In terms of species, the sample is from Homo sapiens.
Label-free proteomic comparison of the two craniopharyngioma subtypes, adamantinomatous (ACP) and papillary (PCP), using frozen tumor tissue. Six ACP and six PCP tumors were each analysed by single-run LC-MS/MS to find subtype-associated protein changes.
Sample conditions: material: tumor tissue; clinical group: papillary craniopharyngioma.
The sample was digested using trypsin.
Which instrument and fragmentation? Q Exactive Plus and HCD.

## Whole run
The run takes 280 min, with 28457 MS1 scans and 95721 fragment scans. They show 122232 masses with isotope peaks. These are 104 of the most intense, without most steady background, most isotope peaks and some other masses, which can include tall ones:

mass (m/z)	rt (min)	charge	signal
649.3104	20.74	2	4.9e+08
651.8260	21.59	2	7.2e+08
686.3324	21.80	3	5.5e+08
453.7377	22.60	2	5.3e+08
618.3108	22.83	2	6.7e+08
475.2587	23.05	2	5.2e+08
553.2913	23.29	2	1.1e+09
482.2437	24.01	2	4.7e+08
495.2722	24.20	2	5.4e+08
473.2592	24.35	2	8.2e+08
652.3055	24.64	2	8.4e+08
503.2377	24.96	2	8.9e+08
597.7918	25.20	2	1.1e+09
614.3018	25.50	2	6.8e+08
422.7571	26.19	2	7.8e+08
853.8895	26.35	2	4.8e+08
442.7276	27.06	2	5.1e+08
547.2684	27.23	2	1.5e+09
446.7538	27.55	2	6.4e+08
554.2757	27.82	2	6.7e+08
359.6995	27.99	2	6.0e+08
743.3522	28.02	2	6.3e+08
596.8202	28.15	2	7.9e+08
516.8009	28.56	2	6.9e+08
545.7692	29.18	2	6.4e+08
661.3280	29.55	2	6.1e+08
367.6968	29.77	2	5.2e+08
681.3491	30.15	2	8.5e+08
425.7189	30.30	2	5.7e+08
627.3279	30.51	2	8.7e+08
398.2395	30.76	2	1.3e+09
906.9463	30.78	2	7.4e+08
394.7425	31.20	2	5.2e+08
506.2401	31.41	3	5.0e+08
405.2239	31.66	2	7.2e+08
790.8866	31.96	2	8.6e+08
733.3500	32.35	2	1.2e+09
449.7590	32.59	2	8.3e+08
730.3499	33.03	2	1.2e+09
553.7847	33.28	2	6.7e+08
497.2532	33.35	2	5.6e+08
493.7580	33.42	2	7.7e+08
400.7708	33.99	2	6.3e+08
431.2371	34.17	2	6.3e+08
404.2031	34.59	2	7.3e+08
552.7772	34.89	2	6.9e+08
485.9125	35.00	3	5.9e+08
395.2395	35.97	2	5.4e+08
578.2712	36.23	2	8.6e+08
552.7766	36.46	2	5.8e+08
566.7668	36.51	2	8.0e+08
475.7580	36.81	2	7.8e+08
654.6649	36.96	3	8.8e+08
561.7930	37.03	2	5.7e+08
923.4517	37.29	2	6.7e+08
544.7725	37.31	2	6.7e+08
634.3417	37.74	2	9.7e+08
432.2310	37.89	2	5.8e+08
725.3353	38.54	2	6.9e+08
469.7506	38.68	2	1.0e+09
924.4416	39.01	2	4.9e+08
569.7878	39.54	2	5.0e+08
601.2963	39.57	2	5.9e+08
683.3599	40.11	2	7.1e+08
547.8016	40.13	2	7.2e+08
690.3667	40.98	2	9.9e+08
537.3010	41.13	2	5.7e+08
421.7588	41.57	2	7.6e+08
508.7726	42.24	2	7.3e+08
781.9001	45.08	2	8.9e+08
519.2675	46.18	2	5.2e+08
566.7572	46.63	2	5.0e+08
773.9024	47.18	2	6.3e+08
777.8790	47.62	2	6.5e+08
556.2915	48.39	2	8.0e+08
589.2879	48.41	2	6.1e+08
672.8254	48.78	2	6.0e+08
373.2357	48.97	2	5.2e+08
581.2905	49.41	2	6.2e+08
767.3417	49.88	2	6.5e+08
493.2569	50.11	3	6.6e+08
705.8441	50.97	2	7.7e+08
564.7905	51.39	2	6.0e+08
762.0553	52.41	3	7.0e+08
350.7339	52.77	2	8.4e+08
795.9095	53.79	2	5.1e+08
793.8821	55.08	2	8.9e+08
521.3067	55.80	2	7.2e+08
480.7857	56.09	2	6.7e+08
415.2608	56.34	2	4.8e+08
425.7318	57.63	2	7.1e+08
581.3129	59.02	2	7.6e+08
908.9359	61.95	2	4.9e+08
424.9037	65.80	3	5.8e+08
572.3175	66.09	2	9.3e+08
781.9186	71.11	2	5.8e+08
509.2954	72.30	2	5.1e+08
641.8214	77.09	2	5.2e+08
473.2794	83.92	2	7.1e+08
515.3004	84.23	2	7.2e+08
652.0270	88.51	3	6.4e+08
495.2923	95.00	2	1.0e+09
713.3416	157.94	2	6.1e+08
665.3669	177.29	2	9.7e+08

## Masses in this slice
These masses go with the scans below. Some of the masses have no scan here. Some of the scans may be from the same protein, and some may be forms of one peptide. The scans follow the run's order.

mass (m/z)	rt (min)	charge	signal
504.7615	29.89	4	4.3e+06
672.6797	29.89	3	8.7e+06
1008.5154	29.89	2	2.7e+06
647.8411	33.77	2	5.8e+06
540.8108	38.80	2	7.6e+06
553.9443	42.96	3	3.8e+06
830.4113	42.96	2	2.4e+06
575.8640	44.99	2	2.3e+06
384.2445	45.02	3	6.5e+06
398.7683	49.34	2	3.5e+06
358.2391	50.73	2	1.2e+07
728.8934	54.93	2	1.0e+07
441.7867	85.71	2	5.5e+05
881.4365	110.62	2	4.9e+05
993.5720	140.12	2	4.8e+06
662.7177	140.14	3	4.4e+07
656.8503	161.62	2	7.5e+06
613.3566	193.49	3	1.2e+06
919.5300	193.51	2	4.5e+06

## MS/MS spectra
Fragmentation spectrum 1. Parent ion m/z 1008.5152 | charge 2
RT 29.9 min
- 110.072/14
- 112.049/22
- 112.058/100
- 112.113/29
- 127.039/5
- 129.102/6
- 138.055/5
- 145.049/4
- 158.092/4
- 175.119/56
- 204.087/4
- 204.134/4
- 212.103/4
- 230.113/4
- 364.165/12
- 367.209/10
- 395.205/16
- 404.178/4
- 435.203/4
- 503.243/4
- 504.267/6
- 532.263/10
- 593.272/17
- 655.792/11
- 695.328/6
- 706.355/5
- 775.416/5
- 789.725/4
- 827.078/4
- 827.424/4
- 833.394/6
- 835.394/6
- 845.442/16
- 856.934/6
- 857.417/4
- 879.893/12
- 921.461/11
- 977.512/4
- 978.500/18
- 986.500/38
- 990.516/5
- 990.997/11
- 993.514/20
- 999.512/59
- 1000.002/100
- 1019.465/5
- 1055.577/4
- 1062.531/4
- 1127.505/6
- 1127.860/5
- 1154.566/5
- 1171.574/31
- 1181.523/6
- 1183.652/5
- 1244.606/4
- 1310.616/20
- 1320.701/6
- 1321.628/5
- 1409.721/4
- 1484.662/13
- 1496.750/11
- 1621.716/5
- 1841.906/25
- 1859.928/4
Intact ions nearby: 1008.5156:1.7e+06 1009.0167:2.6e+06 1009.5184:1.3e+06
Annotated peaks: Imm-H (110.072), y1-NH3 (158.092), y1 (175.119), internal-TQ-H2O (212.103), internal-TQ (230.113), b4 (404.178), b5 (503.243), b14^2+ (775.416), b8-H2O (827.424), y6 (833.394), b8 (845.442), b15^2+ (856.934), b16^2+ (921.461), parent-H2O^2+ (999.512), parent-NH3^2+ (1000.002), b10 (1055.577), y9-NH3 (1154.566), y9 (1171.574), b11 (1183.652), b12 (1320.701), y11-NH3 (1409.721), y12-NH3 (1496.750), b16 (1841.906)
Candidates, best first: {"SSTQVSVRPLQHTQYER": "99%"}
Source protein: Dolichyl-diphosphooligosaccharide--protein glycosyltransferase 48 kDa subunit (DDOST, P39656)

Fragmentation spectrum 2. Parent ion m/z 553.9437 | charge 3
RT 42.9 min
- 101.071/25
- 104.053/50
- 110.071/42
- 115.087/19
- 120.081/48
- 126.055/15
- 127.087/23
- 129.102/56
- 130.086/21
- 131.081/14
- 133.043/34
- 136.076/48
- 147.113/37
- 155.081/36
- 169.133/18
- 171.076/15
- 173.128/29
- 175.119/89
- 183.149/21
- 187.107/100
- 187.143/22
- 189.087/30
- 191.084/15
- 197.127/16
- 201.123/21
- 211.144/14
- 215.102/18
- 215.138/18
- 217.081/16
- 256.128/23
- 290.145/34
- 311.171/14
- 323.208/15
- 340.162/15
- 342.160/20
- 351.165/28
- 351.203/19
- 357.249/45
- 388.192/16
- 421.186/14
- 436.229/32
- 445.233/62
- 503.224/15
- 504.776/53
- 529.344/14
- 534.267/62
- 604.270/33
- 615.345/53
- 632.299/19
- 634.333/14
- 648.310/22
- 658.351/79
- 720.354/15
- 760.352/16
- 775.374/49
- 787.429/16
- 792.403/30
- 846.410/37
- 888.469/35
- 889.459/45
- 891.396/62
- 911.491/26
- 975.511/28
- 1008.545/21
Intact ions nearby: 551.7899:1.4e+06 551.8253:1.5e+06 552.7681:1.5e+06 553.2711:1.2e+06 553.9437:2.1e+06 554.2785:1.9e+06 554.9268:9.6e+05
Annotated peaks: Imm-H (110.071), y1-H2O (129.102), y1-NH3 (130.086), Imm-C(cam) (133.043), Imm-Y (136.076), y1 (147.113), b3 (340.162), b6-H2O^2+ (342.160), b6^2+ (351.165), y3 (357.249), y7^2+ (388.192), b4 (503.224), b5 (604.270), y6 (615.345), y13-H2O^2+ (720.354), y7 (775.374), y8 (846.410)
Candidates, best first: {"TTHYTPLAC[Carbamidomethyl]GSNPLK": "99%"}
Source protein: H/ACA ribonucleoprotein complex subunit DKC1 (DKC1, O60832)

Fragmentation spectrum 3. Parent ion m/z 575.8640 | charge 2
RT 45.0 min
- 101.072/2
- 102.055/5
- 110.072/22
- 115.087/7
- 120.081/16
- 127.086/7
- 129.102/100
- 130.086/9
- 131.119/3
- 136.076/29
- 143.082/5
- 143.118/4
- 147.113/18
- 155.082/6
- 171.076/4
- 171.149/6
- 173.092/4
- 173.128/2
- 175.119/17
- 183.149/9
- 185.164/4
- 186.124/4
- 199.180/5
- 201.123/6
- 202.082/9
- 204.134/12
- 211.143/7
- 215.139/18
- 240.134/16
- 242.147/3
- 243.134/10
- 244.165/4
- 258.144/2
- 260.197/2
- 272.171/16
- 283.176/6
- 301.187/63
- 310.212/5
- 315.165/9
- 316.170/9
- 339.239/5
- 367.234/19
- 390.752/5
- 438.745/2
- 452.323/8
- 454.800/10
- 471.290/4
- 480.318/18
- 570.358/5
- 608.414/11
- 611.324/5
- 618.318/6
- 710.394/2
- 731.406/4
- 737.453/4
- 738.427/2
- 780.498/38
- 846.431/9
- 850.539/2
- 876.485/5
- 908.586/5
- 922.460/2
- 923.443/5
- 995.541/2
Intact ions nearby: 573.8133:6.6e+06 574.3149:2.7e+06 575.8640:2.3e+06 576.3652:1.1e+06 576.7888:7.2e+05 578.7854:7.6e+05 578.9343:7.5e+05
Annotated peaks: Imm-E (102.055), y1-H2O (129.102), y1-NH3 (130.086), y1 (147.113), y2-H2O (186.124), y2 (204.134), a2 (215.139), b2 (243.134), y3-H2O (283.176), y3 (301.187), internal-PIV (310.212), internal-KPI (339.239), internal-PIVG (367.234), y8^2+ (390.752), y9^2+ (454.800), y5 (471.290), internal-PIVGI (480.318), y6 (570.358), b7 (737.453), y8 (780.498), b8 (850.539), y9 (908.586)
Candidates, best first: {"LEKPIVGIPGK": "99%"}
Source protein: Copine-8 (CPNE8, Q86YQ8)

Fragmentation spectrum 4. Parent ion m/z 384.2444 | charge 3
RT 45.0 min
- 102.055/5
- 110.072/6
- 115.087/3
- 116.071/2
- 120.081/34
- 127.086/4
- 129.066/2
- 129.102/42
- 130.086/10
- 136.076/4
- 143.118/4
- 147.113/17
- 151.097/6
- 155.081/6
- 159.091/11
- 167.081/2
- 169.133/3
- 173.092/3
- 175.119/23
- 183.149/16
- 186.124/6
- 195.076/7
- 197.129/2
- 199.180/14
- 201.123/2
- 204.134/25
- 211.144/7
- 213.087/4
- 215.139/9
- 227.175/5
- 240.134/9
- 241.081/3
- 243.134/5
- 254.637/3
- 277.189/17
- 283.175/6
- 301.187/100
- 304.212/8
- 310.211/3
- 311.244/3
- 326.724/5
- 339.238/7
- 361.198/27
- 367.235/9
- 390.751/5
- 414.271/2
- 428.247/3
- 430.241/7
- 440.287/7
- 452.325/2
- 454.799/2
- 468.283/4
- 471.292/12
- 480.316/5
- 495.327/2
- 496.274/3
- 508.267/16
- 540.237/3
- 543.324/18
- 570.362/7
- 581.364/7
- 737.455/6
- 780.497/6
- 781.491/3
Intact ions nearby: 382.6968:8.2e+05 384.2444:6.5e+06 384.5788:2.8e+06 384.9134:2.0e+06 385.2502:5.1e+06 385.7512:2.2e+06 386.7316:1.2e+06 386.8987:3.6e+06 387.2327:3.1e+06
The same neutral mass as scan 3, at another charge and at about the same time. The peaks in common include that scan's y1, y2, y3, y5, y6, y8, y8^2+ and y9^2+.
Annotated peaks: Imm-E (102.055), y1-H2O (129.102), y1-NH3 (130.086), y1 (147.113), y3^2+ (151.097), y2-H2O (186.124), y2 (204.134), a2 (215.139), b2 (243.134), y3-H2O (283.175), y3 (301.187), internal-PIV (310.211), internal-KPI (339.238), internal-PIVG (367.235), y8^2+ (390.751), y4 (414.271), a4 (440.287), y9^2+ (454.799), b4 (468.283), y5 (471.292), internal-PIVGI (480.316), y6 (570.362), b5 (581.364), b7 (737.455), y8 (780.497)
Candidates, best first: {"LEKPIVGIPGK": "99%"}
Source protein: Copine-8 (CPNE8, Q86YQ8)

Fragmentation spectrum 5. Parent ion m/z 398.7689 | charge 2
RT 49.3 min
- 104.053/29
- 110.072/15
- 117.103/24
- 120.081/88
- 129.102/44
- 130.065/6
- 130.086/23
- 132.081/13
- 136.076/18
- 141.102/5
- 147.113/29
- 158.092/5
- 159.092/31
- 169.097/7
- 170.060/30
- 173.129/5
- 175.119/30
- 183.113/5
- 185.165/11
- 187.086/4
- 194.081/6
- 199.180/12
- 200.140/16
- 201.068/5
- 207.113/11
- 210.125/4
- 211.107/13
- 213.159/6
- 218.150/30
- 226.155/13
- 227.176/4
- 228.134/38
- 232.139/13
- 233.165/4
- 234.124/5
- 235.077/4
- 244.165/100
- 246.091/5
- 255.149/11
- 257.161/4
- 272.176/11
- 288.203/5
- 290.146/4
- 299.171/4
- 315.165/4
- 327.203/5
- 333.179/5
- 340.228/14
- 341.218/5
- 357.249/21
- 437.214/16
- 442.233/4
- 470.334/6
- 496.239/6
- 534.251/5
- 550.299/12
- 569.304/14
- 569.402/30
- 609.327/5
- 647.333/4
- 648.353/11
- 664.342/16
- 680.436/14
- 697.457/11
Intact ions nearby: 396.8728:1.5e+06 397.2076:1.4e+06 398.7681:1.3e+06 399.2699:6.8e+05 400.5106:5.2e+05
Annotated peaks: y1-H2O (129.102), y1-NH3 (130.086), y1 (147.113), a2 (200.140), b2-H2O (210.125), b2-NH3 (211.107), y2-H2O (226.155), b2 (228.134), y2 (244.165), b3 (327.203), internal-QVI (341.218), y3 (357.249), y4 (470.334), y5 (569.402), y6-NH3 (680.436), y6 (697.457)
Candidates, best first: {"VQVILPK": "99%"}
Source protein: Glia-derived nexin (SERPINE2, P07093)

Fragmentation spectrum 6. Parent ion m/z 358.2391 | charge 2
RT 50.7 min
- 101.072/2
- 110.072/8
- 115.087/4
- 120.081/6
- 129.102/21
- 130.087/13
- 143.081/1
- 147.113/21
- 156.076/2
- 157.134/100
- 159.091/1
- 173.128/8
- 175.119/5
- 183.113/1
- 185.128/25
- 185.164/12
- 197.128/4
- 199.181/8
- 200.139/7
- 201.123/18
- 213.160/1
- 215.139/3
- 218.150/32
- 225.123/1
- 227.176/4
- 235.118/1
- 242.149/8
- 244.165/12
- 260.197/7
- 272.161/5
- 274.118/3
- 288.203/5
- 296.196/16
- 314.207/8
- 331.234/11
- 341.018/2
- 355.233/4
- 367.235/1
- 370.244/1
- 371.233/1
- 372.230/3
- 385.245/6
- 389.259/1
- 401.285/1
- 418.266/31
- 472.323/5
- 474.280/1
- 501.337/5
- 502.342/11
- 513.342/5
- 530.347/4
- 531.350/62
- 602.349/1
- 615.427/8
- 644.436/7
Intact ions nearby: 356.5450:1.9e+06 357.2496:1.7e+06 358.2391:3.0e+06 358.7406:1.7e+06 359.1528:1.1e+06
Annotated peaks: y1-H2O (129.102), y1-NH3 (130.087), y1 (147.113), b2-H2O (197.128), b2 (215.139), a3 (244.165), y2 (260.197), b3 (272.161), y3-NH3 (314.207), y3 (331.234), b4-H2O (367.235), b4 (385.245), y5 (501.337)
Candidates, best first: {"TLGLAIK": "50%", "TLGIALK": "50%"}
Source protein: Bis(monoacylglycero)phosphate synthase CLN5 (CLN5, O75503) (or a close relative)

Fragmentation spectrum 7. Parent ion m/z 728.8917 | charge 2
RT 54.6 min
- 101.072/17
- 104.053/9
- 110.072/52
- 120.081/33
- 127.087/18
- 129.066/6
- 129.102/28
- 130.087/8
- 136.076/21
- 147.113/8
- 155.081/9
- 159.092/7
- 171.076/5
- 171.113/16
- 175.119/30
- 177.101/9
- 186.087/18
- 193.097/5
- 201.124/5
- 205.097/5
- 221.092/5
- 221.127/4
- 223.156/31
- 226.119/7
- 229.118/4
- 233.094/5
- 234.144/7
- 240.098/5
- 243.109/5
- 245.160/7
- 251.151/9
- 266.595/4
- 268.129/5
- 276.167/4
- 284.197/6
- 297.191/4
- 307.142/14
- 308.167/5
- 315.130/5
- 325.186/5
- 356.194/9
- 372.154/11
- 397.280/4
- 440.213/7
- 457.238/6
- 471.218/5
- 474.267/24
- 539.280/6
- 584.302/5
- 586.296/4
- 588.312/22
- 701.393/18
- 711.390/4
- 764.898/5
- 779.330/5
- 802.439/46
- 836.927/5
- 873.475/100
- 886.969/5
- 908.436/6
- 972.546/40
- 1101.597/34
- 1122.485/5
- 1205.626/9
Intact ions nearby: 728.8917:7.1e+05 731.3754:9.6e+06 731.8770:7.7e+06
Annotated peaks: Imm-Q (101.072), b2 (171.113), y1 (175.119), internal-GQ (186.087), internal-EV-CO (201.124), internal-EV (229.118), internal-GGQ (243.109), y2 (276.167), internal-GQE (315.130), internal-LNP (325.186), b4 (356.194), internal-GGQE (372.154), y4-NH3 (457.238), y4 (474.267), b6 (584.302), y5 (588.312), y6 (701.393), y7 (802.439), y8 (873.475), y9 (972.546), y10 (1101.597)
Candidates, best first: {"LGGQEVATLNPTTR": "99%"}
Source protein: Stabilin-1 (STAB1, Q9NY15)

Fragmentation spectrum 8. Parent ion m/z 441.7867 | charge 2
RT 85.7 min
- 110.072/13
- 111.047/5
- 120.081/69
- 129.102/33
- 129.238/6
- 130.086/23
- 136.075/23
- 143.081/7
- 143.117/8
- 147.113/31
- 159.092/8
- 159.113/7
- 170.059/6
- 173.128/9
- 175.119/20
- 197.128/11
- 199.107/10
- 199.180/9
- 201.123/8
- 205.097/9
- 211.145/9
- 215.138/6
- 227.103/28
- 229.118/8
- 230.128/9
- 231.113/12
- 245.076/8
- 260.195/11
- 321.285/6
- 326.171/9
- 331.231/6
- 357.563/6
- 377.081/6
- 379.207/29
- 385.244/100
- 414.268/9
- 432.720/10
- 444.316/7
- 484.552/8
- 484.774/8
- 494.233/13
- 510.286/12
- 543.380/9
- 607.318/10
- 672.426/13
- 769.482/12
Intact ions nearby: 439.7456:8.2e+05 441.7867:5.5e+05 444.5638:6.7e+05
Annotated peaks: y1-H2O (129.102), y1-NH3 (130.086), y1 (147.113), b2 (211.145), y2 (260.195), internal-PEV (326.171), y3 (331.231), y7^2+ (385.244), y4 (444.316), y5 (543.380), y6 (672.426), y7 (769.482)
Candidates, best first: {"LPEVIALK": "99%"}
Source protein: Serine palmitoyltransferase 2 (SPTLC2, O15270)

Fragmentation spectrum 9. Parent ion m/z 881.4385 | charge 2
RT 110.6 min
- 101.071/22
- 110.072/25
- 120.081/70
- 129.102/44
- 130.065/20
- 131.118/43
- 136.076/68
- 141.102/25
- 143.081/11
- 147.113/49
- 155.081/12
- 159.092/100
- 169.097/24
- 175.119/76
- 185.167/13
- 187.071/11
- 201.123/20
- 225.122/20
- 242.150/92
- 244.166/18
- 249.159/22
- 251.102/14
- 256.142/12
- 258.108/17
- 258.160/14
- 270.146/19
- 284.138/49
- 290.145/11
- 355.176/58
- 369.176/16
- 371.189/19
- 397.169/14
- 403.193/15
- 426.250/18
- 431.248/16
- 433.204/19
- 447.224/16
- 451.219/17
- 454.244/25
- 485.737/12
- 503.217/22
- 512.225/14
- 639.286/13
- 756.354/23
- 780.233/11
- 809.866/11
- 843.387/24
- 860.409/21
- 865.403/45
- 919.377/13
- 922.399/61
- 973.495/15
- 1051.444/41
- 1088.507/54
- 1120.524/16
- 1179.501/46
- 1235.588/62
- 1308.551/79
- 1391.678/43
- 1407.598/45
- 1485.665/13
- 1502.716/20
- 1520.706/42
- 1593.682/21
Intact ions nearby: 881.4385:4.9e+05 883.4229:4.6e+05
Annotated peaks: Imm-Q (101.071), Imm-F (120.081), y1-H2O (129.102), y1 (147.113), b2-NH3 (225.122), b2 (242.150), b3 (371.189), internal-EGVF (433.204), y8-NH3 (843.387), y8 (860.409), y9 (973.495), y10 (1088.507), y11 (1235.588), y13 (1391.678), y14-H2O (1502.716), y14 (1520.706)
Candidates, best first: {"IQEGVFDINNEAN[Deamidated]GIK": "55%", "IQEGVFDINN[Deamidated]EANGIK": "20%", "IQEGVFDIN[Deamidated]NEANGIK": "10%"}
Source protein: Ras-related protein Rab-2A (RAB2A, P61019)

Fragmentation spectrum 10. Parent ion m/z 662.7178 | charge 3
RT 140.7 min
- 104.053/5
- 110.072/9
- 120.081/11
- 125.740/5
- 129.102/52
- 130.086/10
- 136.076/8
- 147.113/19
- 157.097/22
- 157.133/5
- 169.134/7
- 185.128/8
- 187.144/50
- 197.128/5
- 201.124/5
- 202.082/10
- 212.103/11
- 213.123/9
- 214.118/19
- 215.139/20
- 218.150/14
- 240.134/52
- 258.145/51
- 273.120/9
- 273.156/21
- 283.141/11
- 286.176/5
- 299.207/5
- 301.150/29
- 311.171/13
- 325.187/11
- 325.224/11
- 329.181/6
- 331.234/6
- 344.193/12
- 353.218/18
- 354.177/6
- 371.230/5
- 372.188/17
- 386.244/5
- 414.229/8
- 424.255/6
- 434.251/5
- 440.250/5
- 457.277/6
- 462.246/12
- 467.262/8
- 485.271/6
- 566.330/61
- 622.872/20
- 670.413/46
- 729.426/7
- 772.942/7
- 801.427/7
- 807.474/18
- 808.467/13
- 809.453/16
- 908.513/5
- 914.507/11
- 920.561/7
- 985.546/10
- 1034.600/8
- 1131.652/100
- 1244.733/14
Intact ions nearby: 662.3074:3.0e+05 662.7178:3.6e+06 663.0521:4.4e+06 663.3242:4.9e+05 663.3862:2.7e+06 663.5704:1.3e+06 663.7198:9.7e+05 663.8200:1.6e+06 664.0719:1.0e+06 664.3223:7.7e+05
Annotated peaks: Imm-H (110.072), a2 (129.102), y1-NH3 (130.086), y1 (147.113), b2 (157.097), internal-IA-CO (157.133), internal-IA (185.128), internal-TI-CO (187.144), internal-TI-H2O (197.128), y2-NH3 (201.124), internal-SGG (202.082), internal-PN (212.103), internal-GGV (214.118), internal-TI (215.139), y2 (218.150), b3-H2O (240.134), b3 (258.145), internal-ASGG (273.120), internal-TIA (286.176), internal-SGGV (301.150), internal-LPN (325.187), internal-IASG (329.181), y3 (331.234), b4-H2O (353.218), b4 (371.230), b5-H2O (424.255), internal-PNIH (462.246), y10^2+ (566.330), y11^2+ (622.872), y6 (670.413), y14^2+ (729.426), y15^2+ (772.942), y7 (807.474), y16^2+ (808.467), y8 (920.561), y9 (1034.600), y10 (1131.652), y11 (1244.733)
Candidates, best first: {"GVTIASGGVLPNIHPELLAK": "99%"}
Source protein: Core histone macro-H2A.1 (MACROH2A1, O75367)

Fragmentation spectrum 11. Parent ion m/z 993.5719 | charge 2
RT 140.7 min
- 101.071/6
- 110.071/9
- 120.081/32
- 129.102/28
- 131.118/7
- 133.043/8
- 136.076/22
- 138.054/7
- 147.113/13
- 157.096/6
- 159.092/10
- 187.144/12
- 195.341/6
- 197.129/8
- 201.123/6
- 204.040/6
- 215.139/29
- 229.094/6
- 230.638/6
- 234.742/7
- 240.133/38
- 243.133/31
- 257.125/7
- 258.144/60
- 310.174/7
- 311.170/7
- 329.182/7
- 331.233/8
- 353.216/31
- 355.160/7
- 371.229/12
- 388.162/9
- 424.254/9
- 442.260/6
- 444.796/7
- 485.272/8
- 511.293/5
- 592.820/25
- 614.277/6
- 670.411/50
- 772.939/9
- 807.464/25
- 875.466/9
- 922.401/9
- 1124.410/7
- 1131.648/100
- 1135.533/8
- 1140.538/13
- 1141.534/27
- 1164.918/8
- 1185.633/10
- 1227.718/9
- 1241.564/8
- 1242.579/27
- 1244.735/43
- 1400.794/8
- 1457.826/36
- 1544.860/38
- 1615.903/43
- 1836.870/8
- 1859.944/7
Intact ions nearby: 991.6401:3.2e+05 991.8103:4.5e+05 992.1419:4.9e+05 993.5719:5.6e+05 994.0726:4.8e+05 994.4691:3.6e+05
The same neutral mass as scan 10, at another charge and at about the same time. The peaks in common include that scan's b4, y1, y3, y6, y7, y10, y11 and y15^2+.
Annotated peaks: Imm-H (110.071), a2 (129.102), y1 (147.113), b2 (157.096), internal-TI-CO (187.144), internal-TI-H2O (197.129), y2-NH3 (201.123), internal-TI (215.139), b3-H2O (240.133), internal-EL (243.133), b3 (258.144), internal-IASG (329.182), y3 (331.233), b4-H2O (353.216), b4 (371.229), b5-H2O (424.254), b5 (442.260), b6-H2O (511.293), y6 (670.411), y15^2+ (772.939), y7 (807.464), y10 (1131.648), y11-NH3 (1227.718), y11 (1244.735), y14 (1457.826), y15 (1544.860), y16 (1615.903)
Candidates, best first: {"GVTIASGGVLPNIHPELLAK": "99%"}
Source protein: Core histone macro-H2A.1 (MACROH2A1, O75367)

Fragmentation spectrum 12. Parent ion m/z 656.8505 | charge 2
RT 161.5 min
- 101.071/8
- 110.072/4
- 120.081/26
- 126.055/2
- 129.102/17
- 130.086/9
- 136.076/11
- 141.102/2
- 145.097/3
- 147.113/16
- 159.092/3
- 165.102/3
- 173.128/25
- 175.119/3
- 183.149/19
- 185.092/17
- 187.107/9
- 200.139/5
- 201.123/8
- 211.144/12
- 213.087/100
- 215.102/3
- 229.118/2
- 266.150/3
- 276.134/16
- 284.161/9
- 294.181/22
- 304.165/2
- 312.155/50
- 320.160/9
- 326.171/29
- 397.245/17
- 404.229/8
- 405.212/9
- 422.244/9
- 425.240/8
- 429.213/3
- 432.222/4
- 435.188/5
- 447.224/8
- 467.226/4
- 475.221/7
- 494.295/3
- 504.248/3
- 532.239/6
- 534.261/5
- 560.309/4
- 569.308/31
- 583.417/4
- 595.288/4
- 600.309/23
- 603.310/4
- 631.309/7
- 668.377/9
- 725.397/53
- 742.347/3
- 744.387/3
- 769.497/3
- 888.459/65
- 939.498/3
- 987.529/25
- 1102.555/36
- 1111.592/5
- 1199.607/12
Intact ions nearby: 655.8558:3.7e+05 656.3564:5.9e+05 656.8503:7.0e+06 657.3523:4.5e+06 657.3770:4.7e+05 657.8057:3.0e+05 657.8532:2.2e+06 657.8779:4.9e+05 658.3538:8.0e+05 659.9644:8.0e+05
Annotated peaks: Imm-Q (101.071), Imm-F (120.081), y1-H2O (129.102), y1-NH3 (130.086), Imm-Y (136.076), y1 (147.113), a2 (183.149), internal-PD-CO (185.092), internal-DV-CO (187.107), b2 (211.144), internal-PD (213.087), internal-DV (215.102), internal-FQ (276.134), y2 (294.181), internal-GVF (304.165), internal-PDV (312.155), internal-VYG (320.160), b3 (326.171), a4 (397.245), y3-H2O (404.229), y3-NH3 (405.212), y3 (422.244), b4 (425.240), internal-GVFQ (432.222), internal-DVYG (435.188), internal-YGVF (467.226), internal-PDVY (475.221), internal-PDVYG (532.239), y4 (569.308), y10^2+ (600.309), internal-PDVYGV (631.309), y5 (668.377), y6 (725.397), b7 (744.387), y7 (888.459), y8 (987.529), y9 (1102.555), y10 (1199.607)
Candidates, best first: {"LPDVYGVFQFK": "99%"}
Source protein: Dolichyl-diphosphooligosaccharide--protein glycosyltransferase 48 kDa subunit (DDOST, P39656)

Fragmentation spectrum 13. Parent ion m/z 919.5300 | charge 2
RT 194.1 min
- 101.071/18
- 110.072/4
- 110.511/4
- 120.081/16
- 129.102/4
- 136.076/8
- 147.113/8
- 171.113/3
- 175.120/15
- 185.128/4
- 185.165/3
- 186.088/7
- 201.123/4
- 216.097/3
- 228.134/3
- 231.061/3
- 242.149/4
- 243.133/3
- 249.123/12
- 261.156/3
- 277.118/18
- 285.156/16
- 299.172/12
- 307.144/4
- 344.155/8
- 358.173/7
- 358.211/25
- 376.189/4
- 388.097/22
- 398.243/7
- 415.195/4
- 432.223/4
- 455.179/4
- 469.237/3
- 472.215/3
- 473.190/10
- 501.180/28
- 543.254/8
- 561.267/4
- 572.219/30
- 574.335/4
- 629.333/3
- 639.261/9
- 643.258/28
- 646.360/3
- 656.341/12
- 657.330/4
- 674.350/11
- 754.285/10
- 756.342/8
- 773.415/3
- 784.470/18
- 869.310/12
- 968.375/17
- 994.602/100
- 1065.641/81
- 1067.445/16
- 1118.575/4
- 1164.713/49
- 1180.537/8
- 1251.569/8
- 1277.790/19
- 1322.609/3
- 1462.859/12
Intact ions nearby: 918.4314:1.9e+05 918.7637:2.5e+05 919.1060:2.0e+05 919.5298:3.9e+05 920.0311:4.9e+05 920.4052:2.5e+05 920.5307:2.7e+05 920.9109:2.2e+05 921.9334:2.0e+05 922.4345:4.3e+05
Annotated peaks: Imm-Q (101.071), Imm-F (120.081), internal-VA (171.113), y1 (175.120), internal-AL (185.128), internal-GQ (186.088), internal-GTG (216.097), internal-QL (242.149), a2 (249.123), b2 (277.118), internal-VGQ (285.156), internal-GQL (299.172), b3-H2O (358.173), b3 (376.189), internal-VGQL (398.243), b4-H2O (415.195), internal-FVGQ (432.223), b5-H2O (543.254), b5 (561.267), y6 (574.335), a6 (646.360), b6-H2O (656.341), b6-NH3 (657.330), b6 (674.350), b7 (773.415), y8 (784.470), y10 (994.602), y11 (1065.641), y12 (1164.713), y13 (1277.790), y15 (1462.859)
Candidates, best first: {"EFVGQLVAPLPLGTGALR": "99%"}
Source protein: von Willebrand factor A domain-containing protein 1 (VWA1, Q6PCB0)

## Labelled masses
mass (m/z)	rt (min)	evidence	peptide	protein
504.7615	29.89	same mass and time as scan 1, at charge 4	SSTQVSVRPLQHTQYER	DDOST
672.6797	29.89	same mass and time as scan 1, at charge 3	SSTQVSVRPLQHTQYER	DDOST
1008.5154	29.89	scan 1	SSTQVSVRPLQHTQYER	DDOST
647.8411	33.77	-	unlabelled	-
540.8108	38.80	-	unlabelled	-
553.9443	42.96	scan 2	TTHYTPLAC[Carbamidomethyl]GSNPLK	DKC1
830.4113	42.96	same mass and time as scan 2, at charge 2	TTHYTPLAC[Carbamidomethyl]GSNPLK	DKC1
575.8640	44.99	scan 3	LEKPIVGIPGK	CPNE8
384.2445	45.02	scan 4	LEKPIVGIPGK	CPNE8
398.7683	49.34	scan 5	VQVILPK	SERPINE2
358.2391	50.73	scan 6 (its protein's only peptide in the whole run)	TLGLAIK (I or L uncertain)	CLN5 (or a close relative) (rests on one peptide)
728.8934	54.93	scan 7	LGGQEVATLNPTTR	STAB1
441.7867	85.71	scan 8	LPEVIALK	SPTLC2
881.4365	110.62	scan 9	IQEGVFDINNEAN[Deamidated]GIK (site uncertain)	RAB2A
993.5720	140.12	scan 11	GVTIASGGVLPNIHPELLAK	MACROH2A1
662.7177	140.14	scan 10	GVTIASGGVLPNIHPELLAK	MACROH2A1
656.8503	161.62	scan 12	LPDVYGVFQFK	DDOST
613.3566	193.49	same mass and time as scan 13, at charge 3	EFVGQLVAPLPLGTGALR	VWA1
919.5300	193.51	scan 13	EFVGQLVAPLPLGTGALR	VWA1

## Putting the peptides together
- Scans 1 and 12: 2 peptides of Dolichyl-diphosphooligosaccharide--protein glycosyltransferase 48 kDa subunit (DDOST, P39656). These scans cover residues 381-391 and 404-420 of its 456 residues.